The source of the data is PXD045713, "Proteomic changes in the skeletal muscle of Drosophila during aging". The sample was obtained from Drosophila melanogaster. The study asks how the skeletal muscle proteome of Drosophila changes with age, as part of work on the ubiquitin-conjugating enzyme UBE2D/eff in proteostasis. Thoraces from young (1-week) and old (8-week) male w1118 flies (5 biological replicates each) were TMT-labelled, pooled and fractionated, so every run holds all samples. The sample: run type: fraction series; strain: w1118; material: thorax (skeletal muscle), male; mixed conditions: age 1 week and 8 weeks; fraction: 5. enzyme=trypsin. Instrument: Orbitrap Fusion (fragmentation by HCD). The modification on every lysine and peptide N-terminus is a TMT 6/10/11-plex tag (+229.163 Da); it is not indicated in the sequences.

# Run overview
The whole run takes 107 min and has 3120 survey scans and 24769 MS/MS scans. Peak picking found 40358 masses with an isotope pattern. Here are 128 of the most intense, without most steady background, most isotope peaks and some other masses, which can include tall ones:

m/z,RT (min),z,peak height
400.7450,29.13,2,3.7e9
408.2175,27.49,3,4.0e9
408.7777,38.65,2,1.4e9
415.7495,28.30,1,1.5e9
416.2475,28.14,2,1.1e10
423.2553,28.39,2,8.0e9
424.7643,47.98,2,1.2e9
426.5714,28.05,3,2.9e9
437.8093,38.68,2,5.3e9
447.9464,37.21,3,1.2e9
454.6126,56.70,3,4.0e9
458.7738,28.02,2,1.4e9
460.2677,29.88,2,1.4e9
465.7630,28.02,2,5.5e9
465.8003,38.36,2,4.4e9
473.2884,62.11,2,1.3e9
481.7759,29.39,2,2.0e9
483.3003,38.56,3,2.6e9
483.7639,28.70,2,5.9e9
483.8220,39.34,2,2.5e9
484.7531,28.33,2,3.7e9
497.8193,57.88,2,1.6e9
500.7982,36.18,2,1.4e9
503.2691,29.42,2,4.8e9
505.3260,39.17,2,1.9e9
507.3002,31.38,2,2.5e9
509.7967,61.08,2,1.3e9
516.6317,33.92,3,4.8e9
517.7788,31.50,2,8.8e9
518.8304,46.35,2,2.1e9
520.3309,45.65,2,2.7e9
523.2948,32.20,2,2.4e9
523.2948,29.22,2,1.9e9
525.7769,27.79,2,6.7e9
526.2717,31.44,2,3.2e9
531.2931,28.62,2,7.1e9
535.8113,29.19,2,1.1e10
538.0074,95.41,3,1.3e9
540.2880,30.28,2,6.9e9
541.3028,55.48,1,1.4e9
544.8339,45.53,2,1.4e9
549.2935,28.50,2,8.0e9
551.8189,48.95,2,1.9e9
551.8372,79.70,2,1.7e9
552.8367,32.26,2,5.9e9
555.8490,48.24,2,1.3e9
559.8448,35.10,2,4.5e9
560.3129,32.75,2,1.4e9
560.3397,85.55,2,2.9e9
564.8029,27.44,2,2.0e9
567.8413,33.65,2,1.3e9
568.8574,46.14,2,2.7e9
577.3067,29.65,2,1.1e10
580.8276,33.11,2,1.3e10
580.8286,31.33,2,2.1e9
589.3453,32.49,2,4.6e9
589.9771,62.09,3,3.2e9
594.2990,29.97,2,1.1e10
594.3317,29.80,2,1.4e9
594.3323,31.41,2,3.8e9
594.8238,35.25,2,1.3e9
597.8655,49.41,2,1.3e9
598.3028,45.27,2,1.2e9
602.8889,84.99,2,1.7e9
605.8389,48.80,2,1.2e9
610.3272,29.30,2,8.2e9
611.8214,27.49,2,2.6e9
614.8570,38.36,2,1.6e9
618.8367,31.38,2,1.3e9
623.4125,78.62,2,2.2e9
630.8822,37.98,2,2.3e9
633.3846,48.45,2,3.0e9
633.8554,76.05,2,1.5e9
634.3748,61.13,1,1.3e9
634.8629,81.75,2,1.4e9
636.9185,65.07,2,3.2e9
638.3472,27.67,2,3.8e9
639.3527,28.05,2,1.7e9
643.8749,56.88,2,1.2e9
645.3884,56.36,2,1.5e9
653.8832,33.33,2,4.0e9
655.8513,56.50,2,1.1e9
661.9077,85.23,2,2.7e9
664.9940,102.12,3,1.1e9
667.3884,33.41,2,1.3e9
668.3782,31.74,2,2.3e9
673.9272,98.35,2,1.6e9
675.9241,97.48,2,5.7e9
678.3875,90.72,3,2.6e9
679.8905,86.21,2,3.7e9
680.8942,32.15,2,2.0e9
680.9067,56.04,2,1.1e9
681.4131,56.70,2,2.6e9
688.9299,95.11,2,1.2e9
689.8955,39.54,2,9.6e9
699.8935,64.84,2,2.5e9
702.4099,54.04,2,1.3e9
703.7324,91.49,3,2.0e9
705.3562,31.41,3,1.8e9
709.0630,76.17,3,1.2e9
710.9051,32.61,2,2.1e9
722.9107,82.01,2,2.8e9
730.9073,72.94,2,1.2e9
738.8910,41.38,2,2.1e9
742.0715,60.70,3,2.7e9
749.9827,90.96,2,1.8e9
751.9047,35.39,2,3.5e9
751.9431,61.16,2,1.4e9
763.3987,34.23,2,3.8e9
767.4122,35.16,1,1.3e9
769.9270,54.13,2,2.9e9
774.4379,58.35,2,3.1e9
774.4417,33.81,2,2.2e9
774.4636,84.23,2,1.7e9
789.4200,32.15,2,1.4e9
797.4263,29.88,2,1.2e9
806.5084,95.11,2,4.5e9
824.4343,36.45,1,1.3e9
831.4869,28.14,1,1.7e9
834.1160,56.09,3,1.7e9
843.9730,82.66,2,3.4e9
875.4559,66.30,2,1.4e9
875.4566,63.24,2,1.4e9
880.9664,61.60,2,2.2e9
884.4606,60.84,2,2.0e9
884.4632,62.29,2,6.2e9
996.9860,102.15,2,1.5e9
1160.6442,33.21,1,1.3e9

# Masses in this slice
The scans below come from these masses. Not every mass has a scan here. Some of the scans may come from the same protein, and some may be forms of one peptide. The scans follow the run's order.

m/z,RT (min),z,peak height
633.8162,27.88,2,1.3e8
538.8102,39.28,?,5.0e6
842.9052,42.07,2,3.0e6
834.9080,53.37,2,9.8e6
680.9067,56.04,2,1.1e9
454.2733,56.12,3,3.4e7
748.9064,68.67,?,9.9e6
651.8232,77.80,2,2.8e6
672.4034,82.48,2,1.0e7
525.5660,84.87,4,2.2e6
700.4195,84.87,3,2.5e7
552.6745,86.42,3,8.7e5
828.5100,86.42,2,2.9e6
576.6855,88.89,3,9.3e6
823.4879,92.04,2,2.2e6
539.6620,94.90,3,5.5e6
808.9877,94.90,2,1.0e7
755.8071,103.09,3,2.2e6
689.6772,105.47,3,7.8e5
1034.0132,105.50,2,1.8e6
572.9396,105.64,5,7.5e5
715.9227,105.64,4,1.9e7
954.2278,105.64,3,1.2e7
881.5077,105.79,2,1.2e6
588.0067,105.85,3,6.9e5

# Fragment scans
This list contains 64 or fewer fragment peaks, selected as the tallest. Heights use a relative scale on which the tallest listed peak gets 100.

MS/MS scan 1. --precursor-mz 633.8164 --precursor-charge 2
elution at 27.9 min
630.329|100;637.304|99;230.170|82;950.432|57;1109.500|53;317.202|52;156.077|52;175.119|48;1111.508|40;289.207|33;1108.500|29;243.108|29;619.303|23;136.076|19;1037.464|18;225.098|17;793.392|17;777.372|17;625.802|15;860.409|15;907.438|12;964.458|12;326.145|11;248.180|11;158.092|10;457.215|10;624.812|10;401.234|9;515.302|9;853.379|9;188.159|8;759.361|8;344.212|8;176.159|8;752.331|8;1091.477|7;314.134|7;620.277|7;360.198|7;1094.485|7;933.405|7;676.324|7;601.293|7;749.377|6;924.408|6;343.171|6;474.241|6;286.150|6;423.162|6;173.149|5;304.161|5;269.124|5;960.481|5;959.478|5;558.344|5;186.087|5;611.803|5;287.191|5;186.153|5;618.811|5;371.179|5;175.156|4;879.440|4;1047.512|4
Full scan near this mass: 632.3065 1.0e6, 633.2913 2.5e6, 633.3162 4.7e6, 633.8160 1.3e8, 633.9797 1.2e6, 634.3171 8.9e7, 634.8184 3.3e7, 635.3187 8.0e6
Fragment annotation: y1 +R (175.119) | y3 +GQ (360.198) | y4 +N (474.241) | y5 +Y (637.304) | y6 +D (752.331) | y7 +T (853.379) | y8 +P (950.432) | b1 +S (317.202) | b3 +PT (515.302) | b4 +D (630.329) | b5 +Y (793.392) | b6 +N (907.438) | b7 +G (964.458) | y1-NH3 (158.092) | y2-NH3 (286.150) | y3-NH3 (343.171) | y4-NH3 (457.215) | y5-NH3 (620.277) | y8-NH3 (933.405) | a1 (289.207) | a6 (879.440) | precursor-H2O(2+) (624.812) | int. GQ (186.087) | int. PTD (314.134) | immonium Y (136.076) | intact tag (230.170)
Suggested sequence: SPTDYNGQR
Conf.: 0.99
Source protein: Protein disulfide-isomerase A6 homolog (CaBP1, Q9V438)

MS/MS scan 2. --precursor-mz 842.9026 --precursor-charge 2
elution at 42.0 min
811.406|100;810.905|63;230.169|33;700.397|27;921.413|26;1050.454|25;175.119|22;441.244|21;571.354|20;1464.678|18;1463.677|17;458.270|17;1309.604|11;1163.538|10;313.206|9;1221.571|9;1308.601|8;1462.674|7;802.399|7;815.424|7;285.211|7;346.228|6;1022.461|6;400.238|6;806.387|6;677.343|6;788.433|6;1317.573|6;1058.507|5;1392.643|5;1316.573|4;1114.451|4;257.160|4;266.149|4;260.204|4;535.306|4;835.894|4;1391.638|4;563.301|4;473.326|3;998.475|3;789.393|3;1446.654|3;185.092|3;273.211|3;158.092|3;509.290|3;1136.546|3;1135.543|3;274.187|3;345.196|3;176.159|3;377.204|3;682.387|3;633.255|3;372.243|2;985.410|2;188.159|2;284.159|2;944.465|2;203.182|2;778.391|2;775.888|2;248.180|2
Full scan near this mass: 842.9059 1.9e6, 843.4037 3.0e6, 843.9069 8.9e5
Fragment annotation: y1 +R (175.119) | y2 +V (274.187) | y4 +PS (458.270) | y5 +I (571.354) | y6 +E (700.397) | y7 +D (815.424) | y8 +E (944.465) | y9 +N (1058.507) | y10 +Y (1221.571) | y11 +S (1308.601) | b1 +M[Oxidation] (377.204) | b6 (985.410) | b7 +E (1114.451) | y1-NH3 (158.092) | y2-NH3 (257.160) | y4-NH3 (441.244) | y6-H2O (682.387) | b2-CH4SO (400.238) | b3-CH4SO (563.301) | b4-CH4SO (677.343) | b5-CH4SO (806.387) | b6-CH4SO (921.413) | b7-CH4SO (1050.454) | b8-CH4SO (1163.538) | precursor-CH4SO(2+) (810.905) | int. PSV-H2O (266.149) | int. PSV (284.159) | intact tag (230.169) | precursor-CH4SO(2+)+i (811.406) | y11+i (1309.604)
Suggested sequence: M[Oxidation]SYNEDEIPSVR
Conf.: 0.99
Source protein: carbonic anhydrase (CAH2, Q9VTU8)

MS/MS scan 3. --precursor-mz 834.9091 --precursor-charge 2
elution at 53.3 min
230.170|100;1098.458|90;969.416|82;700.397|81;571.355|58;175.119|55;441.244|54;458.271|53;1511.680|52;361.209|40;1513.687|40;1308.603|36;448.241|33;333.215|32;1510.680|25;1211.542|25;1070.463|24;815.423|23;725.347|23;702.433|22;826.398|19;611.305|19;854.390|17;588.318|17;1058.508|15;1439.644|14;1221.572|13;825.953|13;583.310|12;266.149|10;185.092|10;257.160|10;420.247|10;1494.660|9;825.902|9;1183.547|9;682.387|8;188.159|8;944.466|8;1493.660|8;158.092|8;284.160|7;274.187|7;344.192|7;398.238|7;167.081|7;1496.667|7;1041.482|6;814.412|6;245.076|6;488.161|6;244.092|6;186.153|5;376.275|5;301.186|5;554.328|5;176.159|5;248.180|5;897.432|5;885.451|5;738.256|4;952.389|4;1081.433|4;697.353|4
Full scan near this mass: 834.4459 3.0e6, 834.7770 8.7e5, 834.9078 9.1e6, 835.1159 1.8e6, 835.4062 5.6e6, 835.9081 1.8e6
Against scan 2, the neutral mass is about 15.99 Da lighter. Shared peaks include that scan's y2, y4, y5, y6, y7, y8, y9 and y10. Shifted by that mass: that scan's b1 to 361.209, b6 to 969.416, b7 to 1098.458.
Fragment annotation: y1 +R (175.119) | y2 +V (274.187) | y4 +PS (458.271) | y5 +I (571.355) | y6 +E (700.397) | y7 +D (815.423) | y8 +E (944.466) | y9 +N (1058.508) | y10 +Y (1221.572) | b1 +M (361.209) | b2 +S (448.241) | b3 +Y (611.305) | b4 +N (725.347) | b5 +E (854.390) | b6 +D (969.416) | b7 +E (1098.458) | b8 +I (1211.542) | b9 +P (1308.603) | y1-NH3 (158.092) | y2-NH3 (257.160) | y3-NH3 (344.192) | y4-NH3 (441.244) | y5-NH3 (554.328) | y6-H2O (682.387) | y9-NH3 (1041.482) | b6-NH3 (952.389) | b7-NH3 (1081.433) | a1 (333.215) | a2 (420.247) | a3 (583.310) | a4 (697.353) | a7 (1070.463) | a8 (1183.547) | precursor-H2O(2+) (825.902) | precursor-NH3(2+) (826.398) | int. PS-H2O (167.081) | int. PS (185.092) | int. NE (244.092) | int. ED (245.076) | int. PSV-H2O (266.149) | int. PSV (284.160) | int. NEDE (488.161) | intact tag (230.170)
Suggested sequence: MSYNEDEIPSVR
Conf.: 0.99
Source protein: carbonic anhydrase (CAH2, Q9VTU8)
Probably co-isolated: ASAEPEAASAQDTLQVPTQK (3+), giving y1 (376.275) | b4 (588.318) | y4 (702.433) | b6 (814.412) | b7 (885.451)

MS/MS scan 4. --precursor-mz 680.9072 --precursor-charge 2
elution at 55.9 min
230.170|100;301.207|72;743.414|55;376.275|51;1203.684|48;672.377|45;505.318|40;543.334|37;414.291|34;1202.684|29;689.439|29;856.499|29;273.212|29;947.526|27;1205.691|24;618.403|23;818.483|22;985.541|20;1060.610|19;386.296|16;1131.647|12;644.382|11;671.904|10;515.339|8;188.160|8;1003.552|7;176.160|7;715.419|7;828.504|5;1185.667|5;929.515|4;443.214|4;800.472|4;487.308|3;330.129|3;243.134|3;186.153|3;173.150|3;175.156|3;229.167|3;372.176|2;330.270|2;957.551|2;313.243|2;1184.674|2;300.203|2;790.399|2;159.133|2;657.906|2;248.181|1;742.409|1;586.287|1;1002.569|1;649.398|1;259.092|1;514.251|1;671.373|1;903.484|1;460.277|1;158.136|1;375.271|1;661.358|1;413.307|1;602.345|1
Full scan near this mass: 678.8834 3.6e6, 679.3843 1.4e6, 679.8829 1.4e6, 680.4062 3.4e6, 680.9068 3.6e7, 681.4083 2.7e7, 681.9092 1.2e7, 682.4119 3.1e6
Fragment annotation: y1 +K (376.275) | y2 +E (505.318) | y3 +I (618.403) | y4 +A (689.439) | y5 +E (818.483) | y6 +E (947.526) | y7 +I (1060.610) | b1 +A (301.207) | b2 +I (414.291) | b3 +E (543.334) | b4 +E (672.377) | b5 +A (743.414) | b6 +I (856.499) | b7 +E (985.541) | y2-H2O (487.308) | y5-H2O (800.472) | y6-H2O (929.515) | a1 (273.212) | a2 (386.296) | a3 (515.339) | a4 (644.382) | a5 (715.419) | a6 (828.504) | a7 (957.551) | precursor-H2O(2+) (671.904) | int. IE (243.134) | int. EE (259.092) | int. EEA (330.129) | int. IEE (372.176) | int. IEEA (443.214) | intact tag (230.170)
Suggested sequence: AIEEAIEK
Conf.: 0.99
Source protein: Glutamine synthetase 1, mitochondrial (Gs1, P20477)

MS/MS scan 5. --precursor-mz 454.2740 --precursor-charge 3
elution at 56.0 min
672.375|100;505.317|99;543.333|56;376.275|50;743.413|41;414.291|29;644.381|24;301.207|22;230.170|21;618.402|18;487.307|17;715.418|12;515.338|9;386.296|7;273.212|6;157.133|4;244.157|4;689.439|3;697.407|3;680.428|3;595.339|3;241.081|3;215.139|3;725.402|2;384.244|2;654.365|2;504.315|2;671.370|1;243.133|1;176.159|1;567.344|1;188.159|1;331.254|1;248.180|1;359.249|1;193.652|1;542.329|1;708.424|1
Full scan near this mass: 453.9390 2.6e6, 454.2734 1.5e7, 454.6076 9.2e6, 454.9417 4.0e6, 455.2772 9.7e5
Same neutral mass as scan 4, at another charge and at about the same time. Recurring here: that scan's b2, b3, b4, b5, y1, y2, y3 and y4.
Fragment annotation: y1 +K (376.275) | y2 +E (505.317) | y3 +I (618.402) | y4 +A (689.439) | b1 +A (301.207) | b2 +I (414.291) | b3 +E (543.333) | b4 +E (672.375) | b5 +A (743.413) | y1-NH3 (359.249) | y2-H2O (487.307) | y2-H2O(2+) (244.157) | b4-H2O (654.365) | b5-H2O (725.402) | a1 (273.212) | a2 (386.296) | a3 (515.338) | a4 (644.381) | a5 (715.418) | int. IE-CO (215.139) | int. IE (243.133) | intact tag (230.170)
Suggested sequence: AIEEAIEK
Conf.: 0.99
Source protein: Glutamine synthetase 1, mitochondrial (Gs1, P20477)

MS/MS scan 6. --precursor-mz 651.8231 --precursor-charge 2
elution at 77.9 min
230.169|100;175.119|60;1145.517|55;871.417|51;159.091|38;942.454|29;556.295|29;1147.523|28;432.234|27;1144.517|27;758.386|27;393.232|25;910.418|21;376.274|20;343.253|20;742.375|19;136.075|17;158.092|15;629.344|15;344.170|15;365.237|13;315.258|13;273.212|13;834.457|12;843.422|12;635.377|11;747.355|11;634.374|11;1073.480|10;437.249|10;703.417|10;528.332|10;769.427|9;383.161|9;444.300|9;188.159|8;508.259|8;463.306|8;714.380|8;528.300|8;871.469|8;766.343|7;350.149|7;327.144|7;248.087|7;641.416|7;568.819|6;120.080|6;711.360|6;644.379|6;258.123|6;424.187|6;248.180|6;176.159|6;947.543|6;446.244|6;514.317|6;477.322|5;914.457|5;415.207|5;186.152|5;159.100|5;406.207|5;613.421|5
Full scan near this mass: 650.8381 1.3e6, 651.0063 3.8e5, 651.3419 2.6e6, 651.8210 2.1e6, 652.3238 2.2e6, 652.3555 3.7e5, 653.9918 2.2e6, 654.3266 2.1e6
Fragment annotation: y1 +R (175.119) | y3 +AW (432.234) | y5 +WE (747.355) | y6 +Y (910.418) | b1 +Y (393.232) | b2 +Y (556.295) | b3 +W (742.375) | b4 +E (871.417) | b5 +A (942.454) | y1-NH3 (158.092) | y2-NH3 (344.170) | y3-NH3 (415.207) | a1 (365.237) | a2 (528.300) | a3 (714.380) | a4 (843.422) | a5 (914.457) | immonium Y (136.075) | immonium W (159.091) | intact tag (230.169)
Suggested sequence: YYWEAWR
Conf.: 0.99
Source protein: Angiotensin-converting enzyme (Ance-4-RA, E1NZB7)
Probably co-isolated: ITTSAMLHVYETK (3+), giving y1 (376.274) | b2 (444.300) | y2 (477.322) | b5 (703.417) | y4 (769.427) | b6 (834.457) | b7 (947.543)

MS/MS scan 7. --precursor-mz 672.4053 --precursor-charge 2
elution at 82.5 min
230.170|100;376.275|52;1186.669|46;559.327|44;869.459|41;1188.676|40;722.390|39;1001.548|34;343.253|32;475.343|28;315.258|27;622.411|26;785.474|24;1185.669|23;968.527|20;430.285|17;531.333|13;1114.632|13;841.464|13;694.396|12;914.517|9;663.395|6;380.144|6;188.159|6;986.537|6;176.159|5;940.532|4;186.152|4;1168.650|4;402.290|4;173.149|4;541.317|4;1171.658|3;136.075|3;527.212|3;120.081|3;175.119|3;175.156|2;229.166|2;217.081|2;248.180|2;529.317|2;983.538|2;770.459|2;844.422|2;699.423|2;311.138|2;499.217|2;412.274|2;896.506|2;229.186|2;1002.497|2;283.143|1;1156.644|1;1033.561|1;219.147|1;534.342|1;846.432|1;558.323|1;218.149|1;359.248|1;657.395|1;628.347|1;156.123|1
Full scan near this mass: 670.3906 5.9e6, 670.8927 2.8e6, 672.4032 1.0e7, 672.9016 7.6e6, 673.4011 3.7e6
Fragment annotation: y1 +K (376.275) | y2 +V (475.343) | y3 +F (622.411) | y4 +Y (785.474) | y5 +E (914.517) | y6 +S (1001.548) | b1 +L (343.253) | b2 +S (430.285) | b3 +E (559.327) | b4 +Y (722.390) | b5 +F (869.459) | b6 +V (968.527) | y1-NH3 (359.248) | y5-H2O (896.506) | y6-H2O (983.538) | b2-H2O (412.274) | b3-H2O (541.317) | a1 (315.258) | a2 (402.290) | a3 (531.333) | a4 (694.396) | a5 (841.464) | a6 (940.532) | precursor-H2O(2+) (663.395) | int. SE (217.081) | int. YF-CO (283.143) | int. YF (311.138) | int. SEY (380.144) | int. SEYF (527.212) | immonium F (120.081) | immonium Y (136.075) | intact tag (230.170)
Suggested sequence: LSEYFVK
Conf.: 0.90
Source protein: Lethal (3) 80Fj, isoform A (l(3)80Fj, Q7PLL6)

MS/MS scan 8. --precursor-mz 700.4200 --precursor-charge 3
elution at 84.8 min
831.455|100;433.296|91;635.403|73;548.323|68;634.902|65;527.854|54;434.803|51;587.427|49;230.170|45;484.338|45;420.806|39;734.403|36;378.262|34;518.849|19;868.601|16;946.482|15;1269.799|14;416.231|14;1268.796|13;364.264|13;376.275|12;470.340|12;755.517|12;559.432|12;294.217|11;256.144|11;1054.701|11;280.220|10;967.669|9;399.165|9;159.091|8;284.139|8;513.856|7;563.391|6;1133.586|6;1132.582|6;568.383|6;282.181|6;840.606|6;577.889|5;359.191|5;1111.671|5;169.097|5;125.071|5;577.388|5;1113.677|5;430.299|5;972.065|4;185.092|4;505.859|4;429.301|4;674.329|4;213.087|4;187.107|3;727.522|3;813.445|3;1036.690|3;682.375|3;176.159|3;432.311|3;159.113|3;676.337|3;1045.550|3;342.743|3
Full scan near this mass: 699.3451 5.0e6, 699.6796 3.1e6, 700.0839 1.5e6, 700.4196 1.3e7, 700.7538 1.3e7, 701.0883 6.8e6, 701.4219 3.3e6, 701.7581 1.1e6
Fragment annotation: y1 +K (376.275) | y2 +G (433.296) | y3 +D (548.323) | y4 +W (734.403) | y5 +P (831.455) | y5(2+) (416.231) | y6 +D (946.482) | y7 +V (1045.550) | y8 +S (1132.582) | b1 +K (587.427) | b1(2+) (294.217) | b2(2+) +P (342.743) | b3 +A (755.517) | b3(2+) (378.262) | b4 +I (868.601) | b4(2+) (434.803) | b5 +V (967.669) | b5(2+) (484.338) | b6 +S (1054.701) | b6(2+) (527.854) | b7(2+) +V (577.388) | b8 +D (1268.796) | b8(2+) (634.902) | y4-NH3(2+) (359.191) | y5-H2O (813.445) | b6-H2O (1036.690) | b6-H2O(2+) (518.849) | b7-H2O(2+) (568.383) | a1 (559.432) | a3 (727.522) | a4 (840.606) | int. VS-CO (159.113) | int. PA (169.097) | int. DP-CO (185.092) | int. VS (187.107) | int. DP (213.087) | int. PW-CO (256.144) | int. PAI (282.181) | int. PW (284.139) | int. DPW (399.165) | immonium W (159.091) | intact tag (230.170) | b7(2+)+i (577.889) | b8(2+)+i (635.403) | y8+i (1133.586) | b8+i (1269.799)
Suggested sequence: KPAIVSVDPWDGK
Conf.: 0.99
Source protein: Protein disulfide-isomerase A6 homolog (CaBP1, Q9V438)

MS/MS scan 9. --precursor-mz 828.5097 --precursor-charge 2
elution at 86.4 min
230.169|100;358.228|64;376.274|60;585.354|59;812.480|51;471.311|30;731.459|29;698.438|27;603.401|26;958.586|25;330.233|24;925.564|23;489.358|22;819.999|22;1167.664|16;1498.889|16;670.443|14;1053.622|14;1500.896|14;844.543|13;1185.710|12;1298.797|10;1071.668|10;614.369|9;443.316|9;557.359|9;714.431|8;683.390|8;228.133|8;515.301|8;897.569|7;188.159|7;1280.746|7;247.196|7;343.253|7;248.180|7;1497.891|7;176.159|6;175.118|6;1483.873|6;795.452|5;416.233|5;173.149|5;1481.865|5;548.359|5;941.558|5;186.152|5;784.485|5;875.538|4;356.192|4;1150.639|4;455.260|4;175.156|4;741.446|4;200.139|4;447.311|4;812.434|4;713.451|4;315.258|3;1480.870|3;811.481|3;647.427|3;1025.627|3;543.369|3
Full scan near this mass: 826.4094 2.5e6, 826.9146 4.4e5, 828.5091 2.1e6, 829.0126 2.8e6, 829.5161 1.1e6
Fragment annotation: y1 +K (376.274) | y2 +I (489.358) | y3 +N (603.401) | y4 +Q (731.459) | y5 +I (844.543) | y6 +N (958.586) | y7 +I (1071.668) | y8 +N (1185.710) | y9 +L (1298.797) | b1 +Q (358.228) | b2 +L (471.311) | b3 +N (585.354) | b4 +I (698.438) | b5 +N (812.480) | b6 +I (925.564) | b7 +Q (1053.622) | b8 +N (1167.664) | b9 +I (1280.746) | y4-H2O (713.451) | y4-NH3 (714.431) | y6-NH3 (941.558) | b5-NH3 (795.452) | b8-NH3 (1150.639) | a1 (330.233) | a2 (443.316) | a3 (557.359) | a4 (670.443) | a5 (784.485) | a6 (897.569) | a7 (1025.627) | precursor-NH3(2+) (819.999) | int. LN-CO (200.139) | int. LN (228.133) | int. NIQ (356.192) | int. LNIN (455.260) | intact tag (230.169)
Suggested sequence: QLNINIQNIK
Conf.: 0.99
Source protein: Uncharacterized protein, isoform C (BEST:GM10035, Q7PLP5)

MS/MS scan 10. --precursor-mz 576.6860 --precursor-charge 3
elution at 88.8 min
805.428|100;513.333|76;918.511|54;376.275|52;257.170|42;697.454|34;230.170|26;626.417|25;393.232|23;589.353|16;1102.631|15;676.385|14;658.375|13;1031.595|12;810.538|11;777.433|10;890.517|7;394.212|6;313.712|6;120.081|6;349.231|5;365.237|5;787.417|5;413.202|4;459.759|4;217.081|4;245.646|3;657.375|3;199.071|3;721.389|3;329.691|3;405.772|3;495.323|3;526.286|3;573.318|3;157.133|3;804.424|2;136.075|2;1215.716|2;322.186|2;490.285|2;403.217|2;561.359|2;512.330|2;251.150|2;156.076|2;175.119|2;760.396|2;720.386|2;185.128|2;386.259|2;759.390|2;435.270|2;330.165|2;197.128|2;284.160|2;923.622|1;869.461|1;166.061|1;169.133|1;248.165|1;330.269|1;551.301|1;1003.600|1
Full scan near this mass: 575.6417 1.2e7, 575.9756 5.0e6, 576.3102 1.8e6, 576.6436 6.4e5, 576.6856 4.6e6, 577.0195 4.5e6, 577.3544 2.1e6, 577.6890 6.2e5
Fragment annotation: y1 +K (376.275) | y2 +H (513.333) | y2(2+) (257.170) | y3 +I (626.417) | y3(2+) (313.712) | y4 +A (697.454) | y4(2+) (349.231) | y5 +I (810.538) | y5(2+) (405.772) | y6 +I (923.622) | b1 +Y (393.232) | b2 +P (490.285) | b3 +V (589.353) | b4 +S (676.385) | b5 +E (805.428) | b6 +I (918.511) | b7 +I (1031.595) | b8 +A (1102.631) | b9 +I (1215.716) | y2-H2O (495.323) | b4-H2O (658.375) | b5-H2O (787.417) | a1 (365.237) | a3 (561.359) | a5 (777.433) | a6 (890.517) | a7 (1003.600) | int. IA-CO (157.133) | int. PV-CO (169.133) | int. IA (185.128) | int. PV (197.128) | int. SE-H2O (199.071) | int. SE (217.081) | int. IH (251.150) | int. PVS (284.160) | int. AIH (322.186) | int. SEI (330.165) | int. PVSE (413.202) | int. IAIH (435.270) | int. PVSEI (526.286) | immonium Y (136.075) | intact tag (230.170)
Suggested sequence: YPVSEIIAIHK
Conf.: 0.99
Source protein: Isoleucine--tRNA ligase, cytoplasmic (IleRS, Q8MSW0)

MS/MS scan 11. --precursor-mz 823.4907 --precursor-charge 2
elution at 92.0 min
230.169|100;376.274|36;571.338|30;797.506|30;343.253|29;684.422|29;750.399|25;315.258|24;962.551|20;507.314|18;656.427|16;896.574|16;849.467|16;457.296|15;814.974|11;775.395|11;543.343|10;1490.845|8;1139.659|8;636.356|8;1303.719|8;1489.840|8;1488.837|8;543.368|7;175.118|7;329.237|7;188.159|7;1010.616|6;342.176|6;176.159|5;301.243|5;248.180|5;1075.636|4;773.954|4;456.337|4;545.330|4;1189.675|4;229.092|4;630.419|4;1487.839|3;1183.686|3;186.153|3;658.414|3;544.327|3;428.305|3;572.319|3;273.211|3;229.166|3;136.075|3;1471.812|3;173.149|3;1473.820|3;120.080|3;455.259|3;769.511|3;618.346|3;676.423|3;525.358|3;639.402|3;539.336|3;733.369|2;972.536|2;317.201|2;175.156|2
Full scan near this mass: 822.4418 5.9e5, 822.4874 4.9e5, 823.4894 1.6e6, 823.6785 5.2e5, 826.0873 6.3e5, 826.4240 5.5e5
Fragment annotation: y1 +K (376.274) | y2 +M (507.314) | y3 +E (636.356) | y4 +N (750.399) | y5 +V (849.467) | y6 +L (962.551) | y7 +I (1075.636) | y8 +N (1189.675) | y9 +N (1303.719) | b1 +I (343.253) | b2 +N (457.296) | b3 +N (571.338) | b4 +I (684.422) | b5 +L (797.506) | b6 +V (896.574) | b7 +N (1010.616) | b8 +E (1139.659) | y3-H2O (618.346) | y4-NH3 (733.369) | a1 (315.258) | a3 (543.343) | a4 (656.427) | a5 (769.511) | precursor-NH3(2+) (814.974) | int. NN (229.092) | int. NNI (342.176) | int. NNIL (455.259) | intact tag (230.169)
Suggested sequence: INNILVNEMK
Conf.: 0.99
Source protein: Inhibitor of nuclear factor kappa-B kinase subunit beta (IKKbeta, Q9VEZ5)

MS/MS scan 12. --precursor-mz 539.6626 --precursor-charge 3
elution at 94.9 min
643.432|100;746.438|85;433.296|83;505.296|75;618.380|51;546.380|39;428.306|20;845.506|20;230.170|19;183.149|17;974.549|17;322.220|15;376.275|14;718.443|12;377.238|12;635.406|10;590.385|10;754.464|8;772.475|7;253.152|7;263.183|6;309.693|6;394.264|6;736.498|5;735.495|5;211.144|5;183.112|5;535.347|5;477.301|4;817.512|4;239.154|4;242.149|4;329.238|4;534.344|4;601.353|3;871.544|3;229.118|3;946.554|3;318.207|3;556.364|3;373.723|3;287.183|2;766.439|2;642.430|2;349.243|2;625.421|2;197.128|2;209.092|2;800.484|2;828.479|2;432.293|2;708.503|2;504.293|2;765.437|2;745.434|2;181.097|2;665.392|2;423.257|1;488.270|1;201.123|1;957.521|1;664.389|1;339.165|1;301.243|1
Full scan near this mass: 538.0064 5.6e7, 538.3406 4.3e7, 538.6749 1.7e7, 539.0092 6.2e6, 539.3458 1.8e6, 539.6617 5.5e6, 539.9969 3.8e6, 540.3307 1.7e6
Fragment annotation: y1 +K (376.275) | y2 +G (433.296) | y3 +L (546.380) | y4 +P (643.432) | y4(2+) (322.220) | y5 +E (772.475) | y6 +V (871.544) | b1 +F (377.238) | b2 +Q (505.296) | b3 +L (618.380) | b4 +Q (746.438) | b5 +V (845.506) | b6 +E (974.549) | y4-H2O (625.421) | y5-H2O (754.464) | b2-NH3 (488.270) | b3-NH3 (601.353) | b5-NH3 (828.479) | b6-NH3 (957.521) | a1 (349.243) | a2 (477.301) | a3 (590.385) | a4 (718.443) | a5 (817.512) | a6 (946.554) | int. PL-CO (183.149) | int. VE-CO (201.123) | int. PL (211.144) | int. VE (229.118) | int. QL (242.149) | intact tag (230.170)
Suggested sequence: FQLQVEPLGK
Conf.: 0.99
Source protein: Mitochondrial thiamine pyrophosphate carrier (Tpc1, Q7K0L7)

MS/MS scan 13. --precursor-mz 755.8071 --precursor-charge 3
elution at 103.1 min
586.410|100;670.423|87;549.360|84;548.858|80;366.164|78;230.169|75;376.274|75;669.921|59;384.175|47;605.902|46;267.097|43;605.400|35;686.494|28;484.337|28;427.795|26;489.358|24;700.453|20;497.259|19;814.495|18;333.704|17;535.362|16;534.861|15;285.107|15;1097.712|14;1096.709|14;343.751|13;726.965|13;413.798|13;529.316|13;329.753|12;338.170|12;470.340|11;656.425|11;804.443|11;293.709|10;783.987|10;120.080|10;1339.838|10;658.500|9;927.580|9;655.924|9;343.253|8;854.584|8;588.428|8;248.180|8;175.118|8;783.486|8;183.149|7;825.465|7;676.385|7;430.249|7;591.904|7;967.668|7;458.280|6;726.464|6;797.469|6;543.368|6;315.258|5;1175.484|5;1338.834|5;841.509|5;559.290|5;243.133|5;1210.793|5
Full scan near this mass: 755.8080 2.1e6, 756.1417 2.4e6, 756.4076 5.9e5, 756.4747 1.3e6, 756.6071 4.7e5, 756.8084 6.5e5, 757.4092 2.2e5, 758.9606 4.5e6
Fragment annotation: y1 +K (376.274) | y2 +I (489.358) | y3 +P (586.410) | y3(2+) (293.709) | y4 +N (700.453) | y5 +N (814.495) | y6 +L (927.580) | b2 +KV (686.494) | b2(2+) (343.751) | b4 +PA (854.584) | b4(2+) (427.795) | b5 +L (967.668) | b5(2+) (484.337) | b6 +E (1096.709) | b6(2+) (548.858) | b7(2+) +L (605.400) | b8 +E (1338.834) | b8(2+) (669.921) | b9(2+) +L (726.464) | b10(2+) +N (783.486) | y5-NH3 (797.469) | a2 (658.500) | int. LE (243.133) | intact tag (230.169) | b6(2+)+i (549.360) | b7(2+)+i (605.902) | b8(2+)+i (670.423) | b10(2+)+i (783.987) | b6+i (1097.712)
Suggested sequence: KVPALELELNNPIK
Conf.: 0.99
Source protein: GM23292p (ND-B17, Q9V3W2)

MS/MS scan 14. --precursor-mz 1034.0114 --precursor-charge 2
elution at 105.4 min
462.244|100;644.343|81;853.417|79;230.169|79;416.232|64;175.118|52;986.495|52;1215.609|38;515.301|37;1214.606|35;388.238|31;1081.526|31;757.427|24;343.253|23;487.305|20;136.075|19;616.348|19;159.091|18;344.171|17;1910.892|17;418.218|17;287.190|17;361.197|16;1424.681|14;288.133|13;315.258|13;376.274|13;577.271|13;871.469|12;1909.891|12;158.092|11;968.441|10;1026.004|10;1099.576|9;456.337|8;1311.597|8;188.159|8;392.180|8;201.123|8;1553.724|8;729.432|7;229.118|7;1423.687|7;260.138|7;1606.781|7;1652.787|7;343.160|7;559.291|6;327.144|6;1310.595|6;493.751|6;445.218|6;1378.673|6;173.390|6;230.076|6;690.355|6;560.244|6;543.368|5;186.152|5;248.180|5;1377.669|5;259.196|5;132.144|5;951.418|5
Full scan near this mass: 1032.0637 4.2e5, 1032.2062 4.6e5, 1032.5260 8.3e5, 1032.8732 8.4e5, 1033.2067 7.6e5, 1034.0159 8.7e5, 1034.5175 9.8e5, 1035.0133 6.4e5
Fragment annotation: y1 +R (175.118) | y2 +W (361.197) | y3 +T (462.244) | y4 +D (577.271) | y5 +L (690.355) | y6 +Y (853.417) | y7 +D (968.441) | y8 +I (1081.526) | y10 +ND (1310.595) | y11 +L (1423.687) | b1 +G (287.190) | b2 +E (416.232) | b3 +V (515.301) | b4 +E (644.343) | b5 +L (757.427) | b6 +N (871.469) | b7 +D (986.495) | b8 +I (1099.576) | b9 +D (1214.606) | b10 +Y (1377.669) | y1-NH3 (158.092) | y2-NH3 (344.171) | y3-NH3 (445.218) | y4-NH3 (560.244) | y7-NH3 (951.418) | a1 (259.196) | a2 (388.238) | a3 (487.305) | a4 (616.348) | a5 (729.432) | int. EV-CO (201.123) | int. EV (229.118) | int. ND (230.076) | int. TW-CO (260.138) | int. TW (288.133) | int. LND (343.160) | int. IDY (392.180) | immonium Y (136.075) | immonium W (159.091) | intact tag (230.169) | b9+i (1215.609) | y10+i (1311.597) | b10+i (1378.673)
Suggested sequence: GEVELNDIDYLDTWR
Conf.: 0.99
Source protein: IP10737p (BcDNA:GH10614, Q4V403)

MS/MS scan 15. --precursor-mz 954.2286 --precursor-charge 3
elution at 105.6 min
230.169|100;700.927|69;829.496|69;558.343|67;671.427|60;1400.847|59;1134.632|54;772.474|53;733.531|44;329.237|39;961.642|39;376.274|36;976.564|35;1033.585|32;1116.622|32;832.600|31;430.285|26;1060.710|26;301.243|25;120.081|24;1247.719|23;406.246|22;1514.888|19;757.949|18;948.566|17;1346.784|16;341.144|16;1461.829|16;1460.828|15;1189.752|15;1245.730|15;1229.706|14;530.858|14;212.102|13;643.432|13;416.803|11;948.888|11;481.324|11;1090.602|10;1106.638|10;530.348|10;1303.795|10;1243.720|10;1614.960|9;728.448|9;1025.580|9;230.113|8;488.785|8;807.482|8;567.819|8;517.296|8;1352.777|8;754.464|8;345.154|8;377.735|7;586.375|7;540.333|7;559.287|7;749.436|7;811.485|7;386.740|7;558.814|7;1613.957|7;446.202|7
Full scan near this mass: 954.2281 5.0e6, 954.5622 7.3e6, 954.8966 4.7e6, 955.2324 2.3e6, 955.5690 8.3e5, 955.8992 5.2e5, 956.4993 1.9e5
Fragment annotation: y1 +K (376.274) | y2 +K (733.531) | y3 +V (832.600) | y3(2+) (416.803) | y4 +E (961.642) | y4(2+) (481.324) | y5 +V (1060.710) | y5(2+) (530.858) | y6 +E (1189.752) | y7 +N (1303.795) | y8 +P (1400.847) | y8(2+) (700.927) | y9 +N (1514.888) | y9(2+) (757.949) | y10 +V (1613.957) | y10(2+) (807.482) | b1 +V (329.237) | b2 +T (430.285) | b3 +Q (558.343) | b4 +L (671.427) | b5 +T (772.474) | b6 +G (829.496) | b7 +F (976.564) | b8 +G (1033.585) | b9 +T (1134.632) | b10 +I (1247.719) | b11 +V (1346.784) | b12 +N (1460.828) | y6-H2O(2+) (586.375) | y9-NH3(2+) (749.436) | b3-H2O (540.333) | b5-H2O (754.464) | b6-H2O (811.485) | b9-H2O (1116.622) | b10-H2O (1229.706) | a1 (301.243) | a3 (530.348) | a4 (643.432) | a7 (948.566) | a9 (1106.638) | int. NP (212.102) | int. TQ (230.113) | int. PNE (341.144) | immonium F (120.081) | intact tag (230.169) | b12+i (1461.829) | y10+i (1614.960)
Suggested sequence: VTQLTGFGTIVNPNEVEVKK
Conf.: 0.99
Source protein: Dihydrolipoyl dehydrogenase (Dld, Q9VVL7)

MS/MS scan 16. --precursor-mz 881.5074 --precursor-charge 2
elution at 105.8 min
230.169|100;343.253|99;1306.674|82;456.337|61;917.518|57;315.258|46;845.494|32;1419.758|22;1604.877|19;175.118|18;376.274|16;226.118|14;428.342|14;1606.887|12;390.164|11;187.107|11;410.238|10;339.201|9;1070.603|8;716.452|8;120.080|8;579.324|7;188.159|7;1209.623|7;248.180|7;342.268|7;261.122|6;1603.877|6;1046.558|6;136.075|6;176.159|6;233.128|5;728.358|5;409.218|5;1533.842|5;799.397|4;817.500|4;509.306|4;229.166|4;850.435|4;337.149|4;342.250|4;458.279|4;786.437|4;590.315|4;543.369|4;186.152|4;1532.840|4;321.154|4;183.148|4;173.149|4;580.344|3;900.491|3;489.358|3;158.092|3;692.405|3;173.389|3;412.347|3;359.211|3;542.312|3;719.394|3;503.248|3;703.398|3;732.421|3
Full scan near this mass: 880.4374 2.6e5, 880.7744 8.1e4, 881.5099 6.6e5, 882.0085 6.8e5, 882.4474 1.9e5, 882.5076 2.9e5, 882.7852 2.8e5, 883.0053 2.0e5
Fragment annotation: y1 +R (175.118) | y3 +AY (409.218) | y5 +AV (579.324) | y6 +I (692.405) | y8 +PQ (917.518) | y9 +E (1046.558) | y10 +Y (1209.623) | y11 +P (1306.674) | y12 +L (1419.758) | b1 +L (343.253) | b2 +L (456.337) | b4 +PY (716.452) | b5 +E (845.494) | b7 +PQ (1070.603) | y1-NH3 (158.092) | y2-NH3 (321.154) | y8-NH3 (900.491) | a1 (315.258) | a2 (428.342) | a5 (817.500) | int. PQ (226.118) | int. PY-CO (233.128) | int. PY (261.122) | int. PQI (339.201) | int. PYE (390.164) | int. PQIA (410.238) | int. LPYE (503.248) | int. PQIAV (509.306) | int. PQIAVA (580.344) | int. PYEPQI (728.358) | immonium Y (136.075) | intact tag (230.169)
Suggested sequence: LLPYEPQIAVAYR
Conf.: 0.99
Source protein: MIP06744p (raptor-RA, C3KKC3)

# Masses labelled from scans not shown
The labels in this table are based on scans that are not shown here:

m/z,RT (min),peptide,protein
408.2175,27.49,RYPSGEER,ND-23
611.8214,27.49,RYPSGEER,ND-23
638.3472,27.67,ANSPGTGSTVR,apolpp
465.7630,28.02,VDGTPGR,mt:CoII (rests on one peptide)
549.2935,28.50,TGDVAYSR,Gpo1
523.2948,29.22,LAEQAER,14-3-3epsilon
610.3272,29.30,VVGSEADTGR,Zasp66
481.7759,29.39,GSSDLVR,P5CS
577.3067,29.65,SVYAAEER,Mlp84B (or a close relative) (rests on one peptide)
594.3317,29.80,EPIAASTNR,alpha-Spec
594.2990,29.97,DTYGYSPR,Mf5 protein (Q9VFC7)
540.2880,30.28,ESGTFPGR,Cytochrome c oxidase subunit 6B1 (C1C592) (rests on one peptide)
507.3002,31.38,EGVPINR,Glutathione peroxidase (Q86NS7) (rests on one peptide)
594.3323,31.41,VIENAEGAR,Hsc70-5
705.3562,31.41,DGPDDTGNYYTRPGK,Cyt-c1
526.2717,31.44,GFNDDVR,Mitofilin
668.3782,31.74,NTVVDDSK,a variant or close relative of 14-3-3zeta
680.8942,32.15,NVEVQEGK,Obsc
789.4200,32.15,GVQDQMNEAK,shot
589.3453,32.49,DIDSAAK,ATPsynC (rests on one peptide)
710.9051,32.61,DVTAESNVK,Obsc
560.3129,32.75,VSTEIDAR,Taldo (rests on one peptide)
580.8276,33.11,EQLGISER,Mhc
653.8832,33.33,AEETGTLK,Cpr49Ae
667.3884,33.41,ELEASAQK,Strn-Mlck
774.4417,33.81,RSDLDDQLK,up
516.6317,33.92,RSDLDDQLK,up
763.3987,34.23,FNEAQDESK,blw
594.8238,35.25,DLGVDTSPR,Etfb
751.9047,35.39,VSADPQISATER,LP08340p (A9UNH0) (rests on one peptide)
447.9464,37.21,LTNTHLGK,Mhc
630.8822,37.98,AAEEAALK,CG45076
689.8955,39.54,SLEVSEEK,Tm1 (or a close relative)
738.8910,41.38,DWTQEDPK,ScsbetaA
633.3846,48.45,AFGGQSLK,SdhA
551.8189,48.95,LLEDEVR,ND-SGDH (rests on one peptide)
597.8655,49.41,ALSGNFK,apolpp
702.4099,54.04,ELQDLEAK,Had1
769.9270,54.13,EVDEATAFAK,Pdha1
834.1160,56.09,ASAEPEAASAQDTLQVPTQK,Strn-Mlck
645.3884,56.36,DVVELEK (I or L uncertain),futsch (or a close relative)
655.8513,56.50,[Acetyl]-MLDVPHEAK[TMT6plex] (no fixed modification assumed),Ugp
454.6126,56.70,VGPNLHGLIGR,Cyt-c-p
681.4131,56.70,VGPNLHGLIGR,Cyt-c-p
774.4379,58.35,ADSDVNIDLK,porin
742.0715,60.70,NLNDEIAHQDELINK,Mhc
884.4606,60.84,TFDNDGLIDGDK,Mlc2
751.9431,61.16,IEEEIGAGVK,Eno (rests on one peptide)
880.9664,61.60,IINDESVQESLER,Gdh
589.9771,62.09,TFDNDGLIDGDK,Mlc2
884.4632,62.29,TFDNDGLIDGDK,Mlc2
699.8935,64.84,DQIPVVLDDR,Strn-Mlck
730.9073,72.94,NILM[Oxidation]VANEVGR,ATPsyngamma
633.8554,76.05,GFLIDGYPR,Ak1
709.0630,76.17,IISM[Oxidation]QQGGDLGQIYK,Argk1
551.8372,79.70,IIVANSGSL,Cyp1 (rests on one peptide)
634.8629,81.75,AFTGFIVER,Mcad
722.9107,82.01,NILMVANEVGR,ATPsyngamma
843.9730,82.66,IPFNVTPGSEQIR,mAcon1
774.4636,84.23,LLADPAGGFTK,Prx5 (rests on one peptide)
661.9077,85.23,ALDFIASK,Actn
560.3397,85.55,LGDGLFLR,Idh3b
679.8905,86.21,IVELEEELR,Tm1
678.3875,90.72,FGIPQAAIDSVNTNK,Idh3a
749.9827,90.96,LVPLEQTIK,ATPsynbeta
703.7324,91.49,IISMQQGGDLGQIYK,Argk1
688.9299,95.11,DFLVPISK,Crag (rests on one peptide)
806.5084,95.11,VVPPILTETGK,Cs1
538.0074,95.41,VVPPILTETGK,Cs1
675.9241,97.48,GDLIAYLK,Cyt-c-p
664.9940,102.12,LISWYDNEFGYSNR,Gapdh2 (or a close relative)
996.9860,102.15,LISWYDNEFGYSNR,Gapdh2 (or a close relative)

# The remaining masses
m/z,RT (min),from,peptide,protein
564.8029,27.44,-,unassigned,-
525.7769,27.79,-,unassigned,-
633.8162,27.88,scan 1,SPTDYNGQR,CaBP1
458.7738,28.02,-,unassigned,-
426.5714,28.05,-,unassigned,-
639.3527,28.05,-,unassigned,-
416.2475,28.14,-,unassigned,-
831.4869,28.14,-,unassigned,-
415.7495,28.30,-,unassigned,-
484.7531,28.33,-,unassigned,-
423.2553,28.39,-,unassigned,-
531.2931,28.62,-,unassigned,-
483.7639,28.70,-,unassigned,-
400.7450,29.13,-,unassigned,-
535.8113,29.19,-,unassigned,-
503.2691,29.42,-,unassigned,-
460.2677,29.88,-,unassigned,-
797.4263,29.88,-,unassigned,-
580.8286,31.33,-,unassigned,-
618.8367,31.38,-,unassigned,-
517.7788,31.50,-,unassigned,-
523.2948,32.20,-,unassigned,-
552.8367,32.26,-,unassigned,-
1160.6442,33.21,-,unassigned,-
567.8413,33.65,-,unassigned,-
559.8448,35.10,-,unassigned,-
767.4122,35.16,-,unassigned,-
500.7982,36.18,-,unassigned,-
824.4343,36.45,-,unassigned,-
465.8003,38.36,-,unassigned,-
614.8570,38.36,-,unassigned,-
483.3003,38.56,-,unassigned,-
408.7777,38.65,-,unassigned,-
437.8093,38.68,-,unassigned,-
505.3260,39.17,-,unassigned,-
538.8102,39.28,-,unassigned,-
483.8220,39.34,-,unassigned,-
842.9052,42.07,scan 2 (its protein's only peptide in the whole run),M[Oxidation]SYNEDEIPSVR,CAH2 (rests on one peptide)
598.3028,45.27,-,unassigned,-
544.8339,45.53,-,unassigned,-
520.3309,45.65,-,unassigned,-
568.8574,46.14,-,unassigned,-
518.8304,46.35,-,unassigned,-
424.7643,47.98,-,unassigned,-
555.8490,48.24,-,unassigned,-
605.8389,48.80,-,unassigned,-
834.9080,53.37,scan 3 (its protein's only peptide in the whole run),MSYNEDEIPSVR,CAH2 (rests on one peptide)
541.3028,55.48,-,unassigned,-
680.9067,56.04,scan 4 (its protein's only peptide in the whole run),AIEEAIEK,Gs1 (rests on one peptide)
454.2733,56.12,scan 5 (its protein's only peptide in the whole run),AIEEAIEK,Gs1 (rests on one peptide)
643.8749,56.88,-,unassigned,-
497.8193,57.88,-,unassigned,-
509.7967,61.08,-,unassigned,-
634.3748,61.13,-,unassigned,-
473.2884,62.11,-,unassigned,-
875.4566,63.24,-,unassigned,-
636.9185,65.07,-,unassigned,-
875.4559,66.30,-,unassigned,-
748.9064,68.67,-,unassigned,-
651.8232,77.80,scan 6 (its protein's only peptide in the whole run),YYWEAWR,Ance-4-RA (rests on one peptide)
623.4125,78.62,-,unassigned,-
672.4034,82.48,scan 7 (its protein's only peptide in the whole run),LSEYFVK,l(3)80Fj (rests on one peptide)
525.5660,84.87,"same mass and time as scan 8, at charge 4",KPAIVSVDPWDGK,CaBP1
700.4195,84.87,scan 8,KPAIVSVDPWDGK,CaBP1
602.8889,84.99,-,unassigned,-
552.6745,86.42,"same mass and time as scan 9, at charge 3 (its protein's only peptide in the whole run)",QLNINIQNIK,"Uncharacterized protein, isoform C (Q7PLP5) (rests on one peptide)"
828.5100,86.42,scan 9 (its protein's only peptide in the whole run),QLNINIQNIK,"Uncharacterized protein, isoform C (Q7PLP5) (rests on one peptide)"
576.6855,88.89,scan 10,YPVSEIIAIHK,IleRS
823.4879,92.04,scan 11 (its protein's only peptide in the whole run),INNILVNEMK,IKKbeta (rests on one peptide)
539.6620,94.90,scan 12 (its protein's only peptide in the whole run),FQLQVEPLGK,Tpc1 (rests on one peptide)
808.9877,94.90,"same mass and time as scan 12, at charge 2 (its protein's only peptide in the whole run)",FQLQVEPLGK,Tpc1 (rests on one peptide)
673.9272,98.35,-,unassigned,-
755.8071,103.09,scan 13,KVPALELELNNPIK,ND-B17
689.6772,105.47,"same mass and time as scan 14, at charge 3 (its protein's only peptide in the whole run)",GEVELNDIDYLDTWR,IP10737p (Q4V403) (rests on one peptide)
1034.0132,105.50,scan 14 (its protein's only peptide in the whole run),GEVELNDIDYLDTWR,IP10737p (Q4V403) (rests on one peptide)
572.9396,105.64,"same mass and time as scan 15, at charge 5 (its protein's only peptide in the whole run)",VTQLTGFGTIVNPNEVEVKK,Dld (rests on one peptide)
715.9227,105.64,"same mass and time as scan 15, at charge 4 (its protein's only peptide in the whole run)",VTQLTGFGTIVNPNEVEVKK,Dld (rests on one peptide)
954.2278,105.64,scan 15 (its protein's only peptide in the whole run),VTQLTGFGTIVNPNEVEVKK,Dld (rests on one peptide)
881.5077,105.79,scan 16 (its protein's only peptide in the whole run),LLPYEPQIAVAYR,raptor-RA (rests on one peptide)
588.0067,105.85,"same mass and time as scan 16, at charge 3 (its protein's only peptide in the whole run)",LLPYEPQIAVAYR,raptor-RA (rests on one peptide)

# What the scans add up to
- Scans 1 and 8: 2 peptides of Protein disulfide-isomerase A6 homolog (CaBP1, Q9V438). These scans cover residues 110-118 and 399-411 of its 433 residues.